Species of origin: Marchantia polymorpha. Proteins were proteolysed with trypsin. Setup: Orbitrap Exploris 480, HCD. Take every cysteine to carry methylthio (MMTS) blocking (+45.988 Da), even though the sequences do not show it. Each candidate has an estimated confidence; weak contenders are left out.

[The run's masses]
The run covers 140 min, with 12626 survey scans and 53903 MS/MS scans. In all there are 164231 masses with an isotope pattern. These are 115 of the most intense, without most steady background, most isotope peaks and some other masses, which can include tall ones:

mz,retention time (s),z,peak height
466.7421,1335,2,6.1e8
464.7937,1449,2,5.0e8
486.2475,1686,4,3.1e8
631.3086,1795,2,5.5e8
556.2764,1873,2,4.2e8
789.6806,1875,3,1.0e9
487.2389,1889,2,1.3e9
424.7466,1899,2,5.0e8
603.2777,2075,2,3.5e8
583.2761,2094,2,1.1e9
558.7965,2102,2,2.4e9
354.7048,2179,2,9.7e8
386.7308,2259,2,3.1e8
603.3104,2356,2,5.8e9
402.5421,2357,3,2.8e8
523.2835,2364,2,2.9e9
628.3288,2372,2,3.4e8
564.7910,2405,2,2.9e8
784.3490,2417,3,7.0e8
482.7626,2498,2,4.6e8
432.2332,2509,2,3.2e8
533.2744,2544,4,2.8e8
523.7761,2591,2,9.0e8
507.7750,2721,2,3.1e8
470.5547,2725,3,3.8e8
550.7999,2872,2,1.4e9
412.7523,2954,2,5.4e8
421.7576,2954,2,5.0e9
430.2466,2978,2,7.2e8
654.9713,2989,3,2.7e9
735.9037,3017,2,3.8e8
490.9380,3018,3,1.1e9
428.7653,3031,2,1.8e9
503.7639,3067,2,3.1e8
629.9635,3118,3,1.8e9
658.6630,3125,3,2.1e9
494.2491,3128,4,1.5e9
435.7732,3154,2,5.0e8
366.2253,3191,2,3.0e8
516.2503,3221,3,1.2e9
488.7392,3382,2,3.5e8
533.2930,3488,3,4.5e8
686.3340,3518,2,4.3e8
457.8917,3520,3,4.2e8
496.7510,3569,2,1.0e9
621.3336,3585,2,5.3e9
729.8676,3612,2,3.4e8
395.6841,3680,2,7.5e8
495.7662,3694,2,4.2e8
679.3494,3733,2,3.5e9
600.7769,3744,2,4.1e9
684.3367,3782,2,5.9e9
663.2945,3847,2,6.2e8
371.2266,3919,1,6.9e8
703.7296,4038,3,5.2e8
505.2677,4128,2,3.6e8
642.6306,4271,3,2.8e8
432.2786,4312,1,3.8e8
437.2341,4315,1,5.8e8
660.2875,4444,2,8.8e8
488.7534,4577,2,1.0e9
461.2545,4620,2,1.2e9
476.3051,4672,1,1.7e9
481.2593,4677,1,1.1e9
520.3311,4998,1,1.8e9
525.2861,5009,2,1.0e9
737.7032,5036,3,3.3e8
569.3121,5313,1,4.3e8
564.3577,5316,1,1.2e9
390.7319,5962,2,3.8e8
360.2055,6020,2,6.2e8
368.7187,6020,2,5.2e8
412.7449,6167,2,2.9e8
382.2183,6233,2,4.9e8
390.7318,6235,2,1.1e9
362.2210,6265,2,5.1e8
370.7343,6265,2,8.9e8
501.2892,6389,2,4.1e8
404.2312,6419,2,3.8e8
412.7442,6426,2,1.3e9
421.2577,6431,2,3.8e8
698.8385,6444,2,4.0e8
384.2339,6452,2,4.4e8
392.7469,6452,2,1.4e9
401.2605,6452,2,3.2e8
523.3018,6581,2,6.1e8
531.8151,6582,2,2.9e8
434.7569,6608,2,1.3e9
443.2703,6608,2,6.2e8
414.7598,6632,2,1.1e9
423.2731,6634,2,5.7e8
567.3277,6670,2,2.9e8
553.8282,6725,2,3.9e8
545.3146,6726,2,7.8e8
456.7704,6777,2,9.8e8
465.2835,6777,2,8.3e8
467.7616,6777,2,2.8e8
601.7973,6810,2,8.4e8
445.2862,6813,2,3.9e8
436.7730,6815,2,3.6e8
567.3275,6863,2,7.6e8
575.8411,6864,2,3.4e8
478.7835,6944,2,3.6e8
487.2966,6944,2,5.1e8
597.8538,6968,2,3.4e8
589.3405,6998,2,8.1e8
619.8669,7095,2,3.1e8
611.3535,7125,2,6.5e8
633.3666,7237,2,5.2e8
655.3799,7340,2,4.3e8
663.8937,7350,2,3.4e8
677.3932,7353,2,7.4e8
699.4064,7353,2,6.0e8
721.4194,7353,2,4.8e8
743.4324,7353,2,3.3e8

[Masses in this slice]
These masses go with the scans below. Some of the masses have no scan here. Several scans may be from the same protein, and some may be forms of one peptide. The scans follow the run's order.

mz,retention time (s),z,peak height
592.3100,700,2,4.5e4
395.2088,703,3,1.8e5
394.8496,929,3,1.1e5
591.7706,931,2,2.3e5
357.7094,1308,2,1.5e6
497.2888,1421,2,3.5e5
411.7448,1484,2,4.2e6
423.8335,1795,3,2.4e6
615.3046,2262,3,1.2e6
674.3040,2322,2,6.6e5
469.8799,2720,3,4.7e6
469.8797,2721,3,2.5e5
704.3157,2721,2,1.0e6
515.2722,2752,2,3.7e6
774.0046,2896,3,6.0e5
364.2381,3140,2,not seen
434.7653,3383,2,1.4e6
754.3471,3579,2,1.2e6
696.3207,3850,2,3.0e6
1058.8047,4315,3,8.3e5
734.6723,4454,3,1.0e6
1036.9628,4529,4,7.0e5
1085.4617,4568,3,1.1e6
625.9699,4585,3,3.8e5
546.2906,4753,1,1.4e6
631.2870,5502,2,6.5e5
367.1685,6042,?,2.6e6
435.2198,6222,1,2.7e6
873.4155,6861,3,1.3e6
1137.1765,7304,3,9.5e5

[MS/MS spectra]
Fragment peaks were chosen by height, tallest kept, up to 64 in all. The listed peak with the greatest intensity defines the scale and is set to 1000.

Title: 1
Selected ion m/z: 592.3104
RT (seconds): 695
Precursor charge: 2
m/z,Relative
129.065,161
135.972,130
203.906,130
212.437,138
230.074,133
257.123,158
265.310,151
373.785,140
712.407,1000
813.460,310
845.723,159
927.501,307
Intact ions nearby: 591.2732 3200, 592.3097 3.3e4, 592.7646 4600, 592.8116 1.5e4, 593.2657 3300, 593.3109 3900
Ranked matches:
1. AGQNTPARPSGK (high)
Annotation: 129.065 [b2]; 257.123 [b3]; 712.407 [y7]; 813.460 [y8]; 927.501 [y9]

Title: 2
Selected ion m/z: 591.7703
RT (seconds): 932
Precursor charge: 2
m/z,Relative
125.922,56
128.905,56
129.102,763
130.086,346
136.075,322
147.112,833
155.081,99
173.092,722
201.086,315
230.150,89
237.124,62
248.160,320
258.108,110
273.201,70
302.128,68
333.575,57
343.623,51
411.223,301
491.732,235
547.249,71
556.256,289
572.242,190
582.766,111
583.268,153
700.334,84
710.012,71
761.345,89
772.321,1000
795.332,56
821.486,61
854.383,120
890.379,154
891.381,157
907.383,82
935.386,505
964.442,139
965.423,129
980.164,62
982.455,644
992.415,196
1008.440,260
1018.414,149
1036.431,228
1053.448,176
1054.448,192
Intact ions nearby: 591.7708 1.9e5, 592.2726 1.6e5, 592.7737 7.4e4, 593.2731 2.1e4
Ranked matches:
1. AEGADRGDYTK (very high)
Annotation: 129.102 [y1-H2O]; 130.086 [y1-NH3]; 136.075 [immonium Y]; 147.112 [y1]; 173.092 [a2]; 201.086 [b2]; 230.150 [y2-H2O]; 248.160 [y2]; 258.108 [b3]; 411.223 [y3]; 491.732 [y9^2+]; 547.249 [y10-H2O^2+]; 556.256 [y10^2+]; 582.766 [parent-H2O^2+]; 583.268 [y5]; 772.321 [b8]; 907.383 [a9]; 935.386 [b9]; 964.442 [y9-H2O]; 965.423 [y9-NH3]; 982.455 [y9]; 1008.440 [a10]; 1018.414 [b10-H2O]; 1036.431 [b10]

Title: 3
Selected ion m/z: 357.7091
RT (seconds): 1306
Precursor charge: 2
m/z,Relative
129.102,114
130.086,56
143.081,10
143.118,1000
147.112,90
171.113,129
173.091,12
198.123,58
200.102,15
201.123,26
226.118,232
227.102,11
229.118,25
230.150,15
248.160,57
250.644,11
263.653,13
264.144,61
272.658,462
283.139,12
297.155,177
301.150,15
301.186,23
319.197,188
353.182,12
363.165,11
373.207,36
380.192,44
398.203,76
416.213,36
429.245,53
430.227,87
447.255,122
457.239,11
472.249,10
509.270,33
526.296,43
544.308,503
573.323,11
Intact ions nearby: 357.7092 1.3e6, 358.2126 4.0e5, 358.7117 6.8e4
Ranked matches:
1. GLPQATK (high)
Annotation: 129.102 [y1-H2O]; 130.086 [y1-NH3]; 143.118 [a2]; 147.112 [y1]; 171.113 [b2]; 173.091 [int AT]; 198.123 [int PQ-CO]; 200.102 [int QA]; 226.118 [int PQ]; 230.150 [y2-H2O]; 248.160 [y2]; 263.653 [y5-H2O^2+]; 264.144 [y5-NH3^2+]; 272.658 [y5^2+]; 283.139 [int QAT-H2O]; 297.155 [int PQA]; 301.150 [int QAT]; 301.186 [y3-H2O]; 319.197 [y3]; 398.203 [int PQAT]; 429.245 [y4-H2O]; 430.227 [y4-NH3]; 447.255 [y4]; 526.296 [y5-H2O]; 544.308 [y5]

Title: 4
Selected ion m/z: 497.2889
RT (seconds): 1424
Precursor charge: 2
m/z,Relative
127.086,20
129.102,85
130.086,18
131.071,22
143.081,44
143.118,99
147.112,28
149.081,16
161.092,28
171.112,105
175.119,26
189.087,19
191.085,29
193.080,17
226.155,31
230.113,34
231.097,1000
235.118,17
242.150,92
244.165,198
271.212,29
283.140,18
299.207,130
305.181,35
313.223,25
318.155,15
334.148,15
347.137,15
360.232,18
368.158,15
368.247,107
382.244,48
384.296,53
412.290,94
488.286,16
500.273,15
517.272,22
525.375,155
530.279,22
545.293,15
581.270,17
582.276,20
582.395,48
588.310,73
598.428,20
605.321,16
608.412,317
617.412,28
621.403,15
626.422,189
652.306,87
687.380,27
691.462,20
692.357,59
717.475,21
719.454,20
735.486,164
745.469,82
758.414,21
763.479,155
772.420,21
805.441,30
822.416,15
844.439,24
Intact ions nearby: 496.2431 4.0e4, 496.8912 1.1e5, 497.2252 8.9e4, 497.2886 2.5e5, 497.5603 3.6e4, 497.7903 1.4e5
Ranked matches: unidentified

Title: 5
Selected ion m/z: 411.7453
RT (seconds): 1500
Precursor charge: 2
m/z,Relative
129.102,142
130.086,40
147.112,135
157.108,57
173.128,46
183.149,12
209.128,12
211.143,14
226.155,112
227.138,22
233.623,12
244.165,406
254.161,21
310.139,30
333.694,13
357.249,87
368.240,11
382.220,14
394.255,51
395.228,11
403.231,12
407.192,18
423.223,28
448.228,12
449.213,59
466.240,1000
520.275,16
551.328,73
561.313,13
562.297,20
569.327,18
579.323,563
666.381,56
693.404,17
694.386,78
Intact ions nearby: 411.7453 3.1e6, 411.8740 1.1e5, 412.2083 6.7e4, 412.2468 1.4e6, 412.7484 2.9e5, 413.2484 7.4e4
Ranked matches:
1. RPPDLPK (very high)
Annotation: 129.102 [y1-H2O]; 130.086 [y1-NH3]; 147.112 [y1]; 183.149 [int LP-CO]; 211.143 [int LP]; 226.155 [y2-H2O]; 227.138 [y2-NH3]; 233.623 [b4^2+]; 244.165 [y2]; 254.161 [b2]; 310.139 [int PPD]; 333.694 [y6^2+]; 357.249 [y3]; 403.231 [parent-NH3^2+]; 423.223 [int PPDL]; 448.228 [b4-H2O]; 449.213 [b4-NH3]; 466.240 [b4]; 520.275 [int PPDLP]; 551.328 [a5]; 561.313 [b5-H2O]; 562.297 [b5-NH3]; 569.327 [y5]; 579.323 [b5]; 666.381 [y6]

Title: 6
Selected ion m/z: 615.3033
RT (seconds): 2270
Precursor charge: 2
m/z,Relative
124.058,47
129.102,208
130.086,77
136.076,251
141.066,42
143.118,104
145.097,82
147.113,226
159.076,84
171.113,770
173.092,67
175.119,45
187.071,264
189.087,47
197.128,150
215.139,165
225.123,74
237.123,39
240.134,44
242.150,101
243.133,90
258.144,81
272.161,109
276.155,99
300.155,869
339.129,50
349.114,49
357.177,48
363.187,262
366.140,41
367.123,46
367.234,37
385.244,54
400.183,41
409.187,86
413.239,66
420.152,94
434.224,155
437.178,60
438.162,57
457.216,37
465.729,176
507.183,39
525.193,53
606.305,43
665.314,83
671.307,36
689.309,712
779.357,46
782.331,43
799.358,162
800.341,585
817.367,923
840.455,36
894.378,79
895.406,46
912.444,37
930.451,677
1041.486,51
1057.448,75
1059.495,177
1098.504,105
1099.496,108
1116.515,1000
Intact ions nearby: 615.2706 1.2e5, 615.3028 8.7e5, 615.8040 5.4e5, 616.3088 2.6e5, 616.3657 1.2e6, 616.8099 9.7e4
Ranked matches:
1. IGELQN(-17.03)GTASEK (moderate)
Annotation: 129.102 [y1-H2O]; 130.086 [y1-NH3]; 141.066 [int GT-H2O]; 143.118 [a2]; 145.097 [int TA-CO]; 147.113 [y1]; 159.076 [int GT]; 171.113 [b2]; 173.092 [int TA]; 187.071 [int GE]; 215.139 [int EL-CO]; 225.123 [int EL-H2O]; 242.150 [int LQ]; 243.133 [int EL]; 258.144 [y2-H2O]; 272.161 [a3]; 276.155 [y2]; 300.155 [b3]; 363.187 [y3]; 385.244 [a4]; 400.183 [y8-H2O^2+]; 409.187 [y8^2+]; 413.239 [b4]; 434.224 [y4]; 457.216 [y9-NH3^2+]; 465.729 [y9^2+]; 689.309 [y7]; 779.357 [b8-NH3]; 799.358 [y8-H2O]; 800.341 [y8-NH3]; 817.367 [y8]; 912.444 [y9-H2O]; 930.451 [y9]; 1041.486 [y10-H2O]; 1059.495 [y10]; 1098.504 [y11-H2O]; 1099.496 [y11-NH3]; 1116.515 [y11]

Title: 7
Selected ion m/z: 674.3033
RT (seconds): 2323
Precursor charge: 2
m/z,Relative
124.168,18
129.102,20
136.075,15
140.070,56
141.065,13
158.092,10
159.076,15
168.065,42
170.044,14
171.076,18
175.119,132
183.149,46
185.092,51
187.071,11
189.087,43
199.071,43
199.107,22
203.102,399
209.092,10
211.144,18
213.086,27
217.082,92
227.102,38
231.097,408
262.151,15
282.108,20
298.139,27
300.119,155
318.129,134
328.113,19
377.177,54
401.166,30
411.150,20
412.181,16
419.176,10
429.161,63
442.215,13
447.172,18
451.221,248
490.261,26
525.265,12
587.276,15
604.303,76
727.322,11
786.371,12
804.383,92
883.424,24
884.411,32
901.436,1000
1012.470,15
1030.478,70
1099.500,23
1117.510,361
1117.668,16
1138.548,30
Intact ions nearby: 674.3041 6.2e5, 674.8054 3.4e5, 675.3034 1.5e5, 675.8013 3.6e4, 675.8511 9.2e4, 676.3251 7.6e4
Ranked matches:
1. TESEPEANLSDR (very high)
Annotation: 158.092 [y1-NH3]; 175.119 [y1]; 189.087 [int ES-CO]; 199.071 [int ES-H2O]; 199.107 [int EP-CO]; 203.102 [a2]; 209.092 [int EP-H2O]; 213.086 [b2-H2O]; 217.082 [int ES]; 227.102 [int EP]; 231.097 [b2]; 298.139 [int PEA]; 300.119 [b3-H2O]; 318.129 [b3]; 377.177 [y3]; 412.181 [int PEAN]; 419.176 [a4]; 429.161 [b4-H2O]; 442.215 [y8-H2O^2+]; 447.172 [b4]; 451.221 [y8^2+]; 490.261 [y4]; 525.265 [int PEANL]; 587.276 [y5-NH3]; 604.303 [y5]; 786.371 [y7-H2O]; 804.383 [y7]; 883.424 [y8-H2O]; 884.411 [y8-NH3]; 901.436 [y8]; 1012.470 [y9-H2O]; 1030.478 [y9]; 1099.500 [y10-H2O]; 1117.510 [y10]

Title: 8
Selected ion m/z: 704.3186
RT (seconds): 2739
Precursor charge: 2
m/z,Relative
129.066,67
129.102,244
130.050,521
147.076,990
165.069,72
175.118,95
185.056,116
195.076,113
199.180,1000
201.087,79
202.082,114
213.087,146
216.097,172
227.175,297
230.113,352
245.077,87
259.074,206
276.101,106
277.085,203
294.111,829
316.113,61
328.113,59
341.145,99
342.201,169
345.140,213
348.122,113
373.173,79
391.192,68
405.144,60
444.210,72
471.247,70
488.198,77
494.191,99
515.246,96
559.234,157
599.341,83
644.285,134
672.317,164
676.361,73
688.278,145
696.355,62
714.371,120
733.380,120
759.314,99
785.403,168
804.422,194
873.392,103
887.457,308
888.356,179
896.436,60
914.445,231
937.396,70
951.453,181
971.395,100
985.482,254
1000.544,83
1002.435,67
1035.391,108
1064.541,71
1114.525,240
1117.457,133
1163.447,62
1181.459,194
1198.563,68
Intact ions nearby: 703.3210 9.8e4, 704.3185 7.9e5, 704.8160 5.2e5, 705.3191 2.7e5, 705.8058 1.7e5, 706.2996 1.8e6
Ranked matches:
1. LLDEKDAEAEM(+15.99)Q (very high)
Annotation: 129.066 [y1-H2O]; 130.050 [y1-NH3]; 147.076 [y1]; 199.180 [a2]; 201.087 [int AE]; 227.175 [b2]; 230.113 [y2-CH4SO]; 245.077 [int DE]; 276.101 [y2-H2O]; 277.085 [y2-NH3]; 294.111 [y2]; 316.113 [int DAE]; 342.201 [b3]; 348.122 [int AEM(+15.99)]; 373.173 [int DEK]; 405.144 [y3-H2O]; 444.210 [int EKDA]; 471.247 [b4]; 488.198 [int DEKD]; 494.191 [y4]; 559.234 [y5-CH4SO]; 599.341 [b5]; 672.317 [parent-CH4SO^2+]; 696.355 [b6-H2O]; 714.371 [b6]; 785.403 [b7]; 873.392 [y8-CH4SO]; 896.436 [b8-H2O]; 914.445 [b8]; 937.396 [y8]; 985.482 [b9]; 1002.435 [y9-CH4SO]; 1114.525 [b10]; 1117.457 [y10-CH4SO]; 1163.447 [y10-H2O]; 1181.459 [y10]

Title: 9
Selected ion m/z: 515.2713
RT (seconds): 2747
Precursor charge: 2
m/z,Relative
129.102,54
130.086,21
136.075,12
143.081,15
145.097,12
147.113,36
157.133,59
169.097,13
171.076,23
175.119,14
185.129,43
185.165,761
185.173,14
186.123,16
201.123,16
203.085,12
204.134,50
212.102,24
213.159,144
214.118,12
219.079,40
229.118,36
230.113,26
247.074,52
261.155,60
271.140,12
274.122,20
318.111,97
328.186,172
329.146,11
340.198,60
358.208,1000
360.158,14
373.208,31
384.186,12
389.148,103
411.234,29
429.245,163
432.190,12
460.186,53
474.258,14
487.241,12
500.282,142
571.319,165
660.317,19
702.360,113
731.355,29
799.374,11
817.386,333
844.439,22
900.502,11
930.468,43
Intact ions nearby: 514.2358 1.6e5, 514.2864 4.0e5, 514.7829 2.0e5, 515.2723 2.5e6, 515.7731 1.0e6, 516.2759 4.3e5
Ranked matches:
1. VIDMAAAPGGK (very high)
Annotation: 129.102 [y1-H2O]; 130.086 [y1-NH3]; 143.081 [int AA]; 147.113 [y1]; 169.097 [int AP]; 185.165 [a2]; 186.123 [y2-H2O]; 201.123 [int ID-CO]; 203.085 [int MA]; 204.134 [y2]; 212.102 [int PGG]; 213.159 [b2]; 214.118 [int AAA]; 219.079 [int DM-CO]; 229.118 [int ID]; 247.074 [int DM]; 261.155 [y3]; 274.122 [int MAA]; 318.111 [int DMA]; 328.186 [b3]; 340.198 [y4-H2O]; 358.208 [y4]; 360.158 [int IDM]; 389.148 [int DMAA]; 429.245 [y5]; 500.282 [y6]; 571.319 [y7]; 702.360 [y8]; 799.374 [y9-H2O]; 817.386 [y9]; 930.468 [y10]
Probably co-isolated: ALLAADTPEK (2+), giving 185.129 [b2]; 373.208 [y3]; 474.258 [y4]; 660.317 [y6]; 731.355 [y7]; 844.439 [y8]

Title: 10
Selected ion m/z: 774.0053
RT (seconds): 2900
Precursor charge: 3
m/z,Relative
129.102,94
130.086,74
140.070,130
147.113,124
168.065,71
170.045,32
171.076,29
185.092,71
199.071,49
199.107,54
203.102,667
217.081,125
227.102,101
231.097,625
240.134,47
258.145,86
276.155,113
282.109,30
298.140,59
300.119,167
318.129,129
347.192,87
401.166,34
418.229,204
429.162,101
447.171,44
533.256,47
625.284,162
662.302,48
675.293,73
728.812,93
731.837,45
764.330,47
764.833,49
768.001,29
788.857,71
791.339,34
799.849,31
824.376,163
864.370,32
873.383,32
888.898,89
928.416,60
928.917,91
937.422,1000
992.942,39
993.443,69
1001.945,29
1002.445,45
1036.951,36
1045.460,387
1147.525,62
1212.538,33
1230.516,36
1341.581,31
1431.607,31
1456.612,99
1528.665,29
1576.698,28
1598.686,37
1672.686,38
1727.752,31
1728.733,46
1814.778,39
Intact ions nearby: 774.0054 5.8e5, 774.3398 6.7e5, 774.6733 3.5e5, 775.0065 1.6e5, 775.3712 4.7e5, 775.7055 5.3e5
Against scan 7, the neutral mass is about 972.40 Da heavier. The peaks in common include that scan's b2, b3 and b4. Moved by the same mass, divided by the ion's charge: scan 7's y1 to 1147.525 (y10 here), y5 to 1576.698 (y14 here), y8^2+ to 937.422 (y17^2+ here).
Ranked matches:
1. TESEPEANLSDRAEEEDAAEK (very high)
Annotation: 129.102 [y1-H2O]; 130.086 [y1-NH3]; 147.113 [y1]; 199.071 [int ES-H2O]; 199.107 [int EP-CO]; 203.102 [a2]; 217.081 [int ES]; 227.102 [int EP]; 231.097 [b2]; 258.145 [y2-H2O]; 276.155 [y2]; 298.140 [int PEA]; 300.119 [b3-H2O]; 318.129 [b3]; 347.192 [y3]; 418.229 [y4]; 429.162 [b4-H2O]; 447.171 [b4]; 533.256 [y5]; 662.302 [y6]; 675.293 [y12^2+]; 731.837 [y13^2+]; 768.001 [parent-H2O^3+]; 788.857 [y14^2+]; 791.339 [y7]; 824.376 [y15^2+]; 888.898 [y16^2+]; 928.416 [y17-H2O^2+]; 928.917 [y17-NH3^2+]; 937.422 [y17^2+]; 992.942 [y18-H2O^2+]; 993.443 [y18-H2O^2+ 13C]; 1001.945 [y18^2+]; 1002.445 [y18^2+ 13C]; 1036.951 [y19-NH3^2+]; 1045.460 [y19^2+]; 1147.525 [y10]; 1576.698 [y14]

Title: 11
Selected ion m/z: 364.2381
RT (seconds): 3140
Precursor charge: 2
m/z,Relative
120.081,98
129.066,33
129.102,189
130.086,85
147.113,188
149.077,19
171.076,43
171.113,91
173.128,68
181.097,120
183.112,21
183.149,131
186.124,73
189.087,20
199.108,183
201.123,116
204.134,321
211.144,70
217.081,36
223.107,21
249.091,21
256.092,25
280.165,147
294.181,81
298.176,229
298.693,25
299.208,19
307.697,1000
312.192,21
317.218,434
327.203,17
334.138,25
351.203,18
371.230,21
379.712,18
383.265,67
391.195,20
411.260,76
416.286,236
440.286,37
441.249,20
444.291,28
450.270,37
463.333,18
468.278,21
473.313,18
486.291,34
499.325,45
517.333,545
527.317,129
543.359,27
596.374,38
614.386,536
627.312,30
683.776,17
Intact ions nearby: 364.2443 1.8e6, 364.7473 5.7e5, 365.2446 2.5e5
Ranked matches:
1. LPTVLGK (very high)
Annotation: 129.102 [y1-H2O]; 130.086 [y1-NH3]; 147.113 [y1]; 171.113 [int LG]; 173.128 [int TV-CO]; 181.097 [int PT-H2O]; 183.112 [int TV-H2O]; 183.149 [a2]; 186.124 [y2-H2O]; 199.108 [int PT]; 201.123 [int TV]; 204.134 [y2]; 211.144 [b2]; 280.165 [int PTV-H2O]; 294.181 [b3-H2O]; 298.176 [int PTV]; 298.693 [y6-H2O^2+]; 299.208 [y3-H2O]; 307.697 [y6^2+]; 312.192 [b3]; 317.218 [y3]; 371.230 [int TVLG]; 383.265 [a4]; 411.260 [b4]; 416.286 [y4]; 468.278 [int PTVLG]; 499.325 [y5-H2O]; 517.333 [y5]; 596.374 [y6-H2O]; 614.386 [y6]

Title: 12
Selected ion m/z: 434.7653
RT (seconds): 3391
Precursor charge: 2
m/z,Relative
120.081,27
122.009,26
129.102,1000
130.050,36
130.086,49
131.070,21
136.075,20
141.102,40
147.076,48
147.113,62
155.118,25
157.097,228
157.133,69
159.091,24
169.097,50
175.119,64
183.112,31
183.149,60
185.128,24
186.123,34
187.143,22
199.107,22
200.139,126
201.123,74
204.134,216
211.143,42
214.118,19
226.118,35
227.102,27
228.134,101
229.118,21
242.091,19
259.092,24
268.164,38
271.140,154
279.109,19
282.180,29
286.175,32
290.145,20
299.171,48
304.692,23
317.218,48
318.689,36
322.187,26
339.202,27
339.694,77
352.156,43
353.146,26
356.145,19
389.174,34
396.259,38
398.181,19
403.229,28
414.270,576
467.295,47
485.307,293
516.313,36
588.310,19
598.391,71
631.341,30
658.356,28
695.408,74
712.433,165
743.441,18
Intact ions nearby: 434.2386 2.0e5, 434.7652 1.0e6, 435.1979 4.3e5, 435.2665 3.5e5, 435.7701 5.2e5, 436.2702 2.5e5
Ranked matches:
1. GVNLAPLGK (very high)
Annotation: 129.102 [a2]; 130.086 [y1-NH3]; 141.102 [int AP-CO]; 147.113 [y1]; 157.097 [b2]; 157.133 [int LA-CO]; 169.097 [int AP]; 183.149 [int PL-CO]; 185.128 [int LA]; 186.123 [y2-H2O]; 200.139 [int NL-CO]; 204.134 [y2]; 211.143 [int PL]; 214.118 [int VN]; 228.134 [int NL]; 268.164 [int PLG]; 271.140 [b3]; 282.180 [int LAP]; 299.171 [int NLA]; 317.218 [y3]; 339.202 [int APLG]; 396.259 [y4-H2O]; 414.270 [y4]; 485.307 [y5]; 598.391 [y6]; 695.408 [y7-NH3]; 712.433 [y7]

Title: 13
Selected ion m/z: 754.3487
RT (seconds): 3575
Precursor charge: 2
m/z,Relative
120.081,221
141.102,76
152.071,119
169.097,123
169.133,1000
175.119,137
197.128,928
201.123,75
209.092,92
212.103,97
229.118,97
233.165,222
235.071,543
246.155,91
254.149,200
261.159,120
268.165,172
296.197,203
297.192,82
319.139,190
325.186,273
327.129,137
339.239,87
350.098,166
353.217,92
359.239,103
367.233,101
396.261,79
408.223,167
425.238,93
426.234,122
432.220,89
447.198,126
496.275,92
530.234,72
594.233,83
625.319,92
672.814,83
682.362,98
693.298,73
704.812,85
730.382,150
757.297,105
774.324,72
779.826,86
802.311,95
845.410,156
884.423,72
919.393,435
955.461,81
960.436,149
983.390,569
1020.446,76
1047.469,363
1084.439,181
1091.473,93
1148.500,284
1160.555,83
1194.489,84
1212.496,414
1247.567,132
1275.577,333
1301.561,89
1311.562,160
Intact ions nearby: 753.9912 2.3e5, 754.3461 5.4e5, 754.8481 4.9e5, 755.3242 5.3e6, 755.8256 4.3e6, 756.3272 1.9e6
Ranked matches:
1. VPVGATPEYM(+15.99)AGHY (very high)
Annotation: 169.133 [a2]; 197.128 [b2]; 254.149 [int PVG]; 296.197 [b3]; 319.139 [y2]; 325.186 [int PVGA]; 353.217 [b4]; 426.234 [int PVGAT]; 447.198 [y4]; 530.234 [y5-CH4SO]; 594.233 [y5]; 672.814 [y13-CH4SO^2+]; 693.298 [y6-CH4SO]; 704.812 [y13^2+]; 757.297 [y6]; 919.393 [y8-CH4SO]; 983.390 [y8]; 1020.446 [y9-CH4SO]; 1084.439 [y9]; 1091.473 [y10-CH4SO]; 1148.500 [y11-CH4SO]; 1194.489 [y11-H2O]; 1212.496 [y11]; 1247.567 [y12-CH4SO]; 1311.562 [y12]

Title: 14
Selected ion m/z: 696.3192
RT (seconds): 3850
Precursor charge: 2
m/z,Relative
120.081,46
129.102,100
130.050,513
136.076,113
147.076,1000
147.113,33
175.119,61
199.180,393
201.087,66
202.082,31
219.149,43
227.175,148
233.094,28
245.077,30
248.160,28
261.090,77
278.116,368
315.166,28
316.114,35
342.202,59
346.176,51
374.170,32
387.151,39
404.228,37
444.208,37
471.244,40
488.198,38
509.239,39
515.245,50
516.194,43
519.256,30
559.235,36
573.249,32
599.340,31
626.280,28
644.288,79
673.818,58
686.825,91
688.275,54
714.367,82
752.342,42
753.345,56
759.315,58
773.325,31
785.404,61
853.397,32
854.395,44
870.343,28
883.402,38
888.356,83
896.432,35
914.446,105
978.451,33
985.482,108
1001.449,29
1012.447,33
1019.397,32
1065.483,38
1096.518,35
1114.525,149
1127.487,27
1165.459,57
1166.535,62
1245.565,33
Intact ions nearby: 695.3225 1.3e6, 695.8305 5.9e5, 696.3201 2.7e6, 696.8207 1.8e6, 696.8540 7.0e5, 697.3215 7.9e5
Relative to scan 8, the neutral mass is about 16.00 Da lighter. The peaks in common include scan 8's b4, b5, b6, b7, b8, b9, b10 and y1. Moved by the same mass: that scan's y2 to 278.116, y10 to 1165.459.
Ranked matches:
1. LLDEKDAEAEMQ (very high)
Annotation: 130.050 [y1-NH3]; 147.076 [y1]; 199.180 [a2]; 201.087 [int AE]; 227.175 [b2]; 245.077 [int DE]; 261.090 [y2-NH3]; 278.116 [y2]; 315.166 [int KDA]; 316.114 [int DAE]; 342.202 [b3]; 387.151 [int DAEA]; 444.208 [int EKDA]; 471.244 [b4]; 488.198 [int DEKD]; 599.340 [b5]; 714.367 [b6]; 785.404 [b7]; 896.432 [b8-H2O]; 914.446 [b8]; 985.482 [b9]; 1096.518 [b10-H2O]; 1114.525 [b10]; 1165.459 [y10]; 1245.565 [b11]

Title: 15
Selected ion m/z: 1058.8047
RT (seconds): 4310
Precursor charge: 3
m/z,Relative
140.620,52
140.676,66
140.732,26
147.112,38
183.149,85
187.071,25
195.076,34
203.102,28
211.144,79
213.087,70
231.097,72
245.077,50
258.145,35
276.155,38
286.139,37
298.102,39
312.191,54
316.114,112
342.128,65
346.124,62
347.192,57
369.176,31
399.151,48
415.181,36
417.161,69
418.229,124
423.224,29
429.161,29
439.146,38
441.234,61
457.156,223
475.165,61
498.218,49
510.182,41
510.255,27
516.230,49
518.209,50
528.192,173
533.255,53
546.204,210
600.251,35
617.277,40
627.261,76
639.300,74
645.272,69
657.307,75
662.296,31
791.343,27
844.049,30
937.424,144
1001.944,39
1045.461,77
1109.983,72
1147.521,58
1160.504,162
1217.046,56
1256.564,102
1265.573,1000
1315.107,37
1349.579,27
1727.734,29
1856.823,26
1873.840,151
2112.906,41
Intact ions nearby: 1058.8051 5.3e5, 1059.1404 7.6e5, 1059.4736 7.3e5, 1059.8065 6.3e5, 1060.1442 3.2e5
Relative to scan 10, the neutral mass is about 854.40 Da heavier. The peaks in common include scan 10's y4, y5, y6, y7, y10, y17^2+, y18^2+ and y19^2+.
Ranked matches:
1. ETEDAVPLTESEPEANLSDRAEEEDAAEK (very high)
Annotation: 147.112 [y1]; 183.149 [int PL-CO]; 187.071 [int DA]; 203.102 [a2]; 211.144 [int PL]; 213.087 [b2-H2O]; 231.097 [b2]; 245.077 [int ED]; 258.145 [y2-H2O]; 276.155 [y2]; 286.139 [int DAV]; 298.102 [int EDA-H2O]; 312.191 [int PLT]; 316.114 [int EDA]; 342.128 [b3-H2O]; 346.124 [int TED]; 347.192 [y3]; 415.181 [int EDAV]; 417.161 [int TEDA]; 418.229 [y4]; 441.234 [int PLTE]; 457.156 [b4-H2O]; 475.165 [b4]; 516.230 [y5-NH3]; 518.209 [a5]; 528.192 [b5-H2O]; 533.255 [y5]; 546.204 [b5]; 617.277 [a6]; 627.261 [b6-H2O]; 645.272 [b6]; 657.307 [int PLTESE]; 662.296 [y6]; 791.343 [y7]; 937.424 [y17^2+]; 1001.944 [y18^2+]; 1045.461 [y19^2+]; 1109.983 [y20^2+]; 1147.521 [y10]; 1160.504 [y21^2+]; 1217.046 [y22^2+]; 1256.564 [y23-H2O^2+]; 1265.573 [y23^2+]; 1315.107 [y24^2+]; 1349.579 [y12]; 1856.823 [y17-NH3]; 1873.840 [y17]

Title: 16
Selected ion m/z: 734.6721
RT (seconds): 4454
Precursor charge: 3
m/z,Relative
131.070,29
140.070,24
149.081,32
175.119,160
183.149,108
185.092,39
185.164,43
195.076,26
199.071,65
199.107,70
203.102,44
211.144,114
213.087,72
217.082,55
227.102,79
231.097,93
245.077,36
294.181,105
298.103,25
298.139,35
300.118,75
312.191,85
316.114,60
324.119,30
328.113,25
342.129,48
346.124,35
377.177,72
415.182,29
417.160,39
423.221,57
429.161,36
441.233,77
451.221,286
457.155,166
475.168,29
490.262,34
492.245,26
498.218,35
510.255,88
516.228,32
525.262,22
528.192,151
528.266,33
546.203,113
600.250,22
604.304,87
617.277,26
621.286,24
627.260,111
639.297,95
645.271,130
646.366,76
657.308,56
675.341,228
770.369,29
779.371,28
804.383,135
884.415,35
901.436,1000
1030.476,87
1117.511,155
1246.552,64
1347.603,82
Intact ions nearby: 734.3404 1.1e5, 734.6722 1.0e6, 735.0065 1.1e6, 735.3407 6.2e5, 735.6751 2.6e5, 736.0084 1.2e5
Relative to scan 7, the neutral mass is about 854.40 Da heavier. The peaks in common include scan 7's y3, y4, y5, y7, y8, y8^2+, y9 and y10.
Ranked matches:
1. ETEDAVPLTESEPEANLSDR (very high)
Annotation: 175.119 [y1]; 183.149 [int PL-CO]; 199.071 [int ES-H2O]; 199.107 [int EP-CO]; 203.102 [a2]; 211.144 [int PL]; 213.087 [b2-H2O]; 217.082 [int ES]; 227.102 [int EP]; 231.097 [b2]; 245.077 [int ED]; 294.181 [int PLT-H2O]; 298.103 [int EDA-H2O]; 298.139 [int PEA]; 312.191 [int PLT]; 316.114 [int EDA]; 328.113 [int TED-H2O]; 342.129 [b3-H2O]; 346.124 [int TED]; 377.177 [y3]; 415.182 [int EDAV]; 417.160 [int TEDA]; 441.233 [int PLTE]; 451.221 [y8^2+]; 457.155 [b4-H2O]; 475.168 [b4]; 490.262 [y4]; 525.262 [int PEANL]; 528.192 [b5-H2O]; 528.266 [int PLTES]; 546.203 [b5]; 604.304 [y5]; 617.277 [a6]; 627.260 [b6-H2O]; 645.271 [b6]; 657.308 [int PLTESE]; 675.341 [y6]; 770.369 [y14-H2O^2+]; 779.371 [y14^2+]; 804.383 [y7]; 884.415 [y8-NH3]; 901.436 [y8]; 1030.476 [y9]; 1117.511 [y10]; 1246.552 [y11]; 1347.603 [y12]

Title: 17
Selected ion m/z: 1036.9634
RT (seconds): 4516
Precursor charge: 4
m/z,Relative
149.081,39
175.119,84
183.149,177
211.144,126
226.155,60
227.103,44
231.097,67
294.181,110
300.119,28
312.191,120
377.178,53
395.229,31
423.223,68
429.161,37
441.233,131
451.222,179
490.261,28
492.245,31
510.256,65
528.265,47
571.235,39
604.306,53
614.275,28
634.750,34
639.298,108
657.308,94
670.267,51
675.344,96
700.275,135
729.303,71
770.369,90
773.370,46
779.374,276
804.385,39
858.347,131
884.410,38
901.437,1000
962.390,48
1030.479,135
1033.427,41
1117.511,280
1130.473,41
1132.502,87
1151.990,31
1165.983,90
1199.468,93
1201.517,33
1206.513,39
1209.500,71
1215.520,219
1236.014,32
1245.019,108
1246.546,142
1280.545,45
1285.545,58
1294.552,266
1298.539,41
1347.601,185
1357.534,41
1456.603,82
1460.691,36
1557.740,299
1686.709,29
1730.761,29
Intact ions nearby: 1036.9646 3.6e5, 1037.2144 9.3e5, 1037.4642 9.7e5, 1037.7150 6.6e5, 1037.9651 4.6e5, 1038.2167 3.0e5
Compared with scan 16, this peptide measures about 1942.83 Da heavier. Shared peaks include that scan's y7, y8, y8^2+, y9, y10, y11, y12 and y14^2+.
Ranked matches:
1. SAPKDDDEPEDSAVTEEKETEDAVPLTESEPEANLSDR (very high)
Annotation: 175.119 [y1]; 183.149 [int PL-CO]; 211.144 [int PL]; 226.155 [int PK]; 227.103 [int EP]; 231.097 [int TE]; 294.181 [int PLT-H2O]; 312.191 [int PLT]; 377.178 [y3]; 429.161 [int PEDS]; 441.233 [int PLTE]; 451.222 [y8^2+]; 490.261 [y4]; 528.265 [int PLTES]; 571.235 [int PKDDD]; 604.306 [y5]; 614.275 [b6]; 634.750 [b12-H2O^2+]; 657.308 [int PLTESE]; 670.267 [b13-H2O^2+]; 675.344 [y6]; 700.275 [int PKDDDE]; 729.303 [b7]; 770.369 [y14-H2O^2+]; 779.374 [y14^2+]; 804.385 [y7]; 858.347 [b8]; 884.410 [y8-NH3]; 901.437 [y8]; 1030.479 [y9]; 1117.511 [y10]; 1151.990 [b21^2+]; 1199.468 [b11]; 1209.500 [b22^2+]; 1236.014 [b23-H2O^2+]; 1245.019 [b23^2+]; 1246.546 [y11]; 1285.545 [b24-H2O^2+]; 1294.552 [b24^2+]; 1347.601 [y12]; 1357.534 [b13]; 1456.603 [b14]; 1460.691 [y13]; 1557.740 [y14]; 1686.709 [b16]

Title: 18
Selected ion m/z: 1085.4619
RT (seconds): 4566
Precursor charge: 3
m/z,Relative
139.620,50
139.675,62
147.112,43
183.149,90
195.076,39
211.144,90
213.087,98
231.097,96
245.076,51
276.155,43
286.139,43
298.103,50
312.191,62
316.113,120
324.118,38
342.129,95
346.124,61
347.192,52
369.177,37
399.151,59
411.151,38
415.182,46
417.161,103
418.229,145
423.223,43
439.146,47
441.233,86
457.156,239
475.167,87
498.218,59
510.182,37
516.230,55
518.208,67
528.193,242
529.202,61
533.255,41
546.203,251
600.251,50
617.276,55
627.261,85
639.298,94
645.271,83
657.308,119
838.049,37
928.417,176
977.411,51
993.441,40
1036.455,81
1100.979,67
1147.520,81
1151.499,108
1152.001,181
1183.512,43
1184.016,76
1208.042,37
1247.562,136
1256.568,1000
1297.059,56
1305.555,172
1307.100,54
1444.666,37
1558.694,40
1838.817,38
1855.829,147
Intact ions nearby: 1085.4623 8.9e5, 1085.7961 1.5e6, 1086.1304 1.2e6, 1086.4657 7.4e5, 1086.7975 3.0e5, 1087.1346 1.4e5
Against scan 15, the neutral mass is about 79.97 Da heavier. The peaks in common include scan 15's b5, b6, y1, y2, y3, y4, y5 and y10. Moved by the same mass, divided by the ion's charge: scan 15's y17^2+ to 977.411, y23^2+ to 1305.555.
Ranked matches:
1. ETEDAVPLTESEPEANLS(+79.97)DRAEEEDAAEK (high)
Annotation: 147.112 [y1]; 183.149 [int PL-CO]; 211.144 [int PL]; 213.087 [b2-H2O]; 231.097 [b2]; 245.076 [int ED]; 276.155 [y2]; 286.139 [int DAV]; 298.103 [int EDA-H2O]; 312.191 [int PLT]; 316.113 [int EDA]; 342.129 [b3-H2O]; 346.124 [int TED]; 347.192 [y3]; 415.182 [int EDAV]; 417.161 [int TEDA]; 418.229 [y4]; 441.233 [int PLTE]; 457.156 [b4-H2O]; 475.167 [b4]; 516.230 [y5-NH3]; 518.208 [a5]; 528.193 [b5-H2O]; 533.255 [y5]; 546.203 [b5]; 617.276 [a6]; 627.261 [b6-H2O]; 645.271 [b6]; 657.308 [int PLTESE]; 928.417 [y17-H3PO4^2+]; 977.411 [y17^2+]; 1036.455 [y19-H3PO4^2+]; 1100.979 [y20-H3PO4^2+]; 1147.520 [y10]; 1151.499 [y21-H3PO4^2+]; 1152.001 [y21-H3PO4^2+ 13C]; 1208.042 [y22-H3PO4^2+]; 1256.568 [y23-H3PO4^2+]; 1305.555 [y23^2+]; 1444.666 [y13-H3PO4]; 1558.694 [y14-H3PO4]; 1855.829 [y17-H3PO4]

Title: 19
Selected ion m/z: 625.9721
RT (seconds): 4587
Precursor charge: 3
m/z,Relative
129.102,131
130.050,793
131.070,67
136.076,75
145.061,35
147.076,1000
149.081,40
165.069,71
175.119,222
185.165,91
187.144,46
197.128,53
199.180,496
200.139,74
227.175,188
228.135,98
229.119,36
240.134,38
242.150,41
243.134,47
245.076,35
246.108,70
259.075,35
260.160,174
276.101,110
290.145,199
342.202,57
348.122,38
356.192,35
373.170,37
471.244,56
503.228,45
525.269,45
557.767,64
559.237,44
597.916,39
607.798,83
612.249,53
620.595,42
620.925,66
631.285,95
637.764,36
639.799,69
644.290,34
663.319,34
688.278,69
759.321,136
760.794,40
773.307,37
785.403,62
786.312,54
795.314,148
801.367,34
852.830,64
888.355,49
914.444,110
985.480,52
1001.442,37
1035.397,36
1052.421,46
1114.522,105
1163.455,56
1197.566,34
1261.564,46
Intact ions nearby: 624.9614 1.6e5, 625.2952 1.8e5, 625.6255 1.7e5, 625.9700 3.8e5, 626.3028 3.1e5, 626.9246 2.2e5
Compared with scan 8, this peptide measures about 468.27 Da heavier. Shared peaks include that scan's b2, b3, b4, b7, b8, b9, b10 and y1.
Ranked matches:
1. LLDEKDAEAEM(+15.99)QLNIQ (very high)
Annotation: 130.050 [y1-NH3]; 147.076 [y1]; 199.180 [a2]; 200.139 [int LN-CO]; 227.175 [b2]; 228.135 [int LN]; 229.119 [int LD]; 242.150 [y2-H2O]; 243.134 [y2-NH3]; 245.076 [int DE]; 260.160 [y2]; 276.101 [int M(+15.99)Q]; 342.202 [b3]; 348.122 [int AEM(+15.99)]; 356.192 [y3-H2O]; 373.170 [int DEK]; 471.244 [b4]; 503.228 [int M(+15.99)QLN]; 557.767 [b10^2+]; 631.285 [b11^2+]; 785.403 [b7]; 914.444 [b8]; 985.480 [b9]; 1114.522 [b10]; 1197.566 [b11-CH4SO]; 1261.564 [b11]

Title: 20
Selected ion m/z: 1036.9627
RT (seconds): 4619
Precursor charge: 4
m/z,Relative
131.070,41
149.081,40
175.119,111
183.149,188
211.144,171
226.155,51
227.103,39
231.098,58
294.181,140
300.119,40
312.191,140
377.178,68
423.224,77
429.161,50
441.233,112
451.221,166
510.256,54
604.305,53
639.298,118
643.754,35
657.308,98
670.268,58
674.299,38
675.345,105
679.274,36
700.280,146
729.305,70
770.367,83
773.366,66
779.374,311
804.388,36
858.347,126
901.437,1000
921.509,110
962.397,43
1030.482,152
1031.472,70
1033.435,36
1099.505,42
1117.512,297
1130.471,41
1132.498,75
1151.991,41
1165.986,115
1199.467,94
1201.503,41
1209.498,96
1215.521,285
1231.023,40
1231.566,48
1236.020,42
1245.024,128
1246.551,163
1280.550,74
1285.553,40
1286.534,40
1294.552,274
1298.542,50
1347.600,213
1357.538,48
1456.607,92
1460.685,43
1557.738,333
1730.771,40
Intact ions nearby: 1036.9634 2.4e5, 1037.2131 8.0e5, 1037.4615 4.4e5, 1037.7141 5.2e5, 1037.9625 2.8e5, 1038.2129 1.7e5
Same precursor as scan 17, but 2 min later. Recurring here: that scan's y8^2+, y9, y10, y11, y12, y13, y14 and y14^2+.
Ranked matches:
1. SAPKDDDEPEDSAVTEEKETEDAVPLTESEPEANLSDR (very high)
Annotation: 175.119 [y1]; 183.149 [int PL-CO]; 211.144 [int PL]; 226.155 [int PK]; 227.103 [int EP]; 231.098 [int TE]; 294.181 [int PLT-H2O]; 312.191 [int PLT]; 377.178 [y3]; 429.161 [int PEDS]; 441.233 [int PLTE]; 451.221 [y8^2+]; 604.305 [y5]; 643.754 [b12^2+]; 657.308 [int PLTESE]; 670.268 [b13-H2O^2+]; 674.299 [y12^2+]; 675.345 [y6]; 679.274 [b13^2+]; 700.280 [int PKDDDE]; 729.305 [b7]; 770.367 [y14-H2O^2+]; 779.374 [y14^2+]; 804.388 [y7]; 858.347 [b8]; 901.437 [y8]; 1030.482 [y9]; 1099.505 [y10-H2O]; 1117.512 [y10]; 1151.991 [b21^2+]; 1199.467 [b11]; 1209.498 [b22^2+]; 1236.020 [b23-H2O^2+]; 1245.024 [b23^2+]; 1246.551 [y11]; 1285.553 [b24-H2O^2+]; 1294.552 [b24^2+]; 1347.600 [y12]; 1357.538 [b13]; 1456.607 [b14]; 1460.685 [y13]; 1557.738 [y14]

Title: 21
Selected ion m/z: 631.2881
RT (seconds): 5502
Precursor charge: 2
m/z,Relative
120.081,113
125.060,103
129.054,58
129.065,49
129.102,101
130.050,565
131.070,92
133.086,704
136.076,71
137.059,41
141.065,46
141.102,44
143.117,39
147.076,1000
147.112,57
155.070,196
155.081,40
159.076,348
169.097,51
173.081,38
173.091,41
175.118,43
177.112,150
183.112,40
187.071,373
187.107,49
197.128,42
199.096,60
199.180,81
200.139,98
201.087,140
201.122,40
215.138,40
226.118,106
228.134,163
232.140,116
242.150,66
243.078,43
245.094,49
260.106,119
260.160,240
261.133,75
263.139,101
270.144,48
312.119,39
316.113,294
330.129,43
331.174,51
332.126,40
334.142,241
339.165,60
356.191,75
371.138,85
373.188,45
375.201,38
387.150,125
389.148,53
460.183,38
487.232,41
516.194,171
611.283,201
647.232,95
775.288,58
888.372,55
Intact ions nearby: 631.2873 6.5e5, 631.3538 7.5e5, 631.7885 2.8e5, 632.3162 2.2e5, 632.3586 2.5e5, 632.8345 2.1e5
Against scan 19, the neutral mass is about 614.33 Da lighter. Shared peaks include scan 19's y1 and y2. Shifted by that mass: that scan's b11 to 647.232 (b6 here).
Ranked matches:
1. DAEAEMQLNIQ (very high)
Annotation: 129.065 [y1-H2O]; 130.050 [y1-NH3]; 147.076 [y1]; 159.076 [a2]; 173.091 [int AE-CO]; 187.071 [b2]; 200.139 [int LN-CO]; 201.087 [int AE]; 228.134 [int LN]; 242.150 [y2-H2O]; 260.106 [int MQ]; 260.160 [y2]; 312.119 [int EAE-H2O]; 316.113 [b3]; 330.129 [int EAE]; 332.126 [int AEM]; 356.191 [y3-H2O]; 371.138 [int EMQ-H2O]; 373.188 [int MQL]; 387.150 [b4]; 389.148 [int EMQ]; 460.183 [int AEMQ]; 487.232 [int MQLN]; 516.194 [b5]; 647.232 [b6]; 775.288 [b7]; 888.372 [b8]

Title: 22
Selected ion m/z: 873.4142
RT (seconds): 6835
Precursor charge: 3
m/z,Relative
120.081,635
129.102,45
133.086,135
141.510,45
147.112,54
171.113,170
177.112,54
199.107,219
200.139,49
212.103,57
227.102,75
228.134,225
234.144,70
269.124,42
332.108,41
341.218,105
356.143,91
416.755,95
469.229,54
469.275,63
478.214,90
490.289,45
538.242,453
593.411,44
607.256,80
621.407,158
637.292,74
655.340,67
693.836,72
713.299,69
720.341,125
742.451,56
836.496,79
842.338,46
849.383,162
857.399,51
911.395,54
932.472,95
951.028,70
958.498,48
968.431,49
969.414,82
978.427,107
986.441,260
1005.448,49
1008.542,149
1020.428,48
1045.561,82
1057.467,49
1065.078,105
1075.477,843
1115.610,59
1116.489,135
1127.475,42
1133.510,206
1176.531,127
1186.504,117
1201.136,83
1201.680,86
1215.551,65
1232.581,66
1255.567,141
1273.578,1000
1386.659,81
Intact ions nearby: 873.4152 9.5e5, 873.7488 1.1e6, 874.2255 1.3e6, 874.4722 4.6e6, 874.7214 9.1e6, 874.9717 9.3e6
Ranked matches:
1. LNIQGESDEFVLPTPEELEDESK (very high)
Annotation: 120.081 [immonium F]; 129.102 [y1-H2O]; 147.112 [y1]; 171.113 [int PT-CO]; 199.107 [int PT]; 200.139 [a2]; 227.102 [int PE]; 228.134 [b2]; 234.144 [y2]; 332.108 [int ESD]; 341.218 [b3]; 356.143 [int PEE]; 469.229 [int PEEL]; 469.275 [b4]; 478.214 [y4]; 538.242 [y9^2+]; 607.256 [y5]; 637.292 [y11^2+]; 655.340 [b6]; 693.836 [y12^2+]; 713.299 [int PEELED]; 720.341 [y6]; 849.383 [y7]; 857.399 [b8]; 968.431 [b9-H2O]; 969.414 [b9-NH3]; 978.427 [y8]; 986.441 [b9]; 1057.467 [y9-H2O]; 1075.477 [y9]; 1116.489 [b10-NH3]; 1133.510 [b10]; 1176.531 [y10]; 1215.551 [b11-NH3]; 1232.581 [b11]; 1255.567 [y11-H2O]; 1273.578 [y11]; 1386.659 [y12]

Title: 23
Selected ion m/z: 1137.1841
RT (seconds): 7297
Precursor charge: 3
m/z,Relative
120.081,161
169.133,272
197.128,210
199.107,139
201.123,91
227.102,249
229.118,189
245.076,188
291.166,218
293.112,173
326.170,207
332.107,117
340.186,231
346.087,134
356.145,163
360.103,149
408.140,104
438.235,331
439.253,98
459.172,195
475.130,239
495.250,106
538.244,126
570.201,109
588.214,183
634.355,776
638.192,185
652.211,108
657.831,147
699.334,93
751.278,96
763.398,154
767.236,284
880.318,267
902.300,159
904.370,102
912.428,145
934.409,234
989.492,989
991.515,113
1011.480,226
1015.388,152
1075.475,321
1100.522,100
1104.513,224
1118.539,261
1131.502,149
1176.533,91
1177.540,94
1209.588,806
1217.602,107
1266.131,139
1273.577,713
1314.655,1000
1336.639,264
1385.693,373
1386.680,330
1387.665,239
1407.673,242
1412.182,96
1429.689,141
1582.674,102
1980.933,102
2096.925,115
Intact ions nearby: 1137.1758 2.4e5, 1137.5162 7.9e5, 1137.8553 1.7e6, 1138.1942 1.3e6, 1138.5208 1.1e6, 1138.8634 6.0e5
Ranked matches:
1. DAEAEM(+15.99)QLNIQGESDEFVLPTPEELEDESK via the M+1 peak (low)
Annotation: 120.081 [immonium F]; 538.244 [y9^2+]; 904.370 [b8]; 1075.475 [y9]; 1131.502 [b10]; 1176.533 [y10]; 1177.540 [y10 13C]; 1273.577 [y11]; 1386.680 [y12]

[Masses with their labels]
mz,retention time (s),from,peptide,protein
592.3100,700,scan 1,AGQNTPARPSGK,3'-phosphate/5'-hydroxy nucleic acid ligase (A0A176WT43)
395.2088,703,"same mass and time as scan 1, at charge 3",AGQNTPARPSGK,3'-phosphate/5'-hydroxy nucleic acid ligase (A0A176WT43)
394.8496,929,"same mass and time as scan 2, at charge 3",AEGADRGDYTK,3'-phosphate/5'-hydroxy nucleic acid ligase (A0A176WT43)
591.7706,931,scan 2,AEGADRGDYTK,3'-phosphate/5'-hydroxy nucleic acid ligase (A0A176WT43)
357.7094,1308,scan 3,GLPQATK,3'-phosphate/5'-hydroxy nucleic acid ligase (A0A176WT43)
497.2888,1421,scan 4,unassigned,-
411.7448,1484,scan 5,RPPDLPK,3'-phosphate/5'-hydroxy nucleic acid ligase (A0A176WT43)
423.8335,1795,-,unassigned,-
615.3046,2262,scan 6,IGELQN(-17.03)GTASEK (uncertain),"3'-phosphate/5'-hydroxy nucleic acid ligase (A0A176WT43), if the peptide is right"
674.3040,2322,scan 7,TESEPEANLSDR,3'-phosphate/5'-hydroxy nucleic acid ligase (A0A176WT43)
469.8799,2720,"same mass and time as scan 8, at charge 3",LLDEKDAEAEM(+15.99)Q,3'-phosphate/5'-hydroxy nucleic acid ligase (A0A176WT43)
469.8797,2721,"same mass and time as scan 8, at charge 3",LLDEKDAEAEM(+15.99)Q,3'-phosphate/5'-hydroxy nucleic acid ligase (A0A176WT43)
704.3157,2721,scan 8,LLDEKDAEAEM(+15.99)Q,3'-phosphate/5'-hydroxy nucleic acid ligase (A0A176WT43)
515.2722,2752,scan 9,VIDMAAAPGGK,3'-phosphate/5'-hydroxy nucleic acid ligase (A0A176WT43)
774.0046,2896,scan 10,TESEPEANLSDRAEEEDAAEK,3'-phosphate/5'-hydroxy nucleic acid ligase (A0A176WT43)
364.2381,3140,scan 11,LPTVLGK,3'-phosphate/5'-hydroxy nucleic acid ligase (A0A176WT43)
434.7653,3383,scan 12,GVNLAPLGK,3'-phosphate/5'-hydroxy nucleic acid ligase (A0A176WT43)
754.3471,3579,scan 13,VPVGATPEYM(+15.99)AGHY,3'-phosphate/5'-hydroxy nucleic acid ligase (A0A176WT43)
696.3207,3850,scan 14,LLDEKDAEAEMQ,3'-phosphate/5'-hydroxy nucleic acid ligase (A0A176WT43)
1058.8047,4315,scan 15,ETEDAVPLTESEPEANLSDRAEEEDAAEK,3'-phosphate/5'-hydroxy nucleic acid ligase (A0A176WT43)
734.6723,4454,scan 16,ETEDAVPLTESEPEANLSDR,3'-phosphate/5'-hydroxy nucleic acid ligase (A0A176WT43)
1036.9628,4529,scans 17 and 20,SAPKDDDEPEDSAVTEEKETEDAVPLTESEPEANLSDR,3'-phosphate/5'-hydroxy nucleic acid ligase (A0A176WT43)
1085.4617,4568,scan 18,ETEDAVPLTESEPEANLS(+79.97)DRAEEEDAAEK,3'-phosphate/5'-hydroxy nucleic acid ligase (A0A176WT43)
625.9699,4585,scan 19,LLDEKDAEAEM(+15.99)QLNIQ,3'-phosphate/5'-hydroxy nucleic acid ligase (A0A176WT43)
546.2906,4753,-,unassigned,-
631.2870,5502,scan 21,DAEAEMQLNIQ,3'-phosphate/5'-hydroxy nucleic acid ligase (A0A176WT43)
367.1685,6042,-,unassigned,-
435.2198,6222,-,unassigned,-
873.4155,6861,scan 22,LNIQGESDEFVLPTPEELEDESK,3'-phosphate/5'-hydroxy nucleic acid ligase (A0A176WT43)
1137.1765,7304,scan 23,DAEAEM(+15.99)QLNIQGESDEFVLPTPEELEDESK via the M+1 peak (uncertain),"3'-phosphate/5'-hydroxy nucleic acid ligase (A0A176WT43), if the peptide is right"

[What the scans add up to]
- Scans 1, 2, 3, 5, 7, 8, 9, 10, 11, 12, 13, 14, 15, 16, 17, 18, 19, 20, 21 and 22: 17 peptides of 3'-phosphate/5'-hydroxy nucleic acid ligase (AXG93_93s1330, A0A176WT43). These scans cover residues 61-72, 164-170, 263-304, 324-334, 398-406, 419-432, 454-464, 513-519 and 661-707 of its 1488 residues. Scans 6 and 23 may belong here too.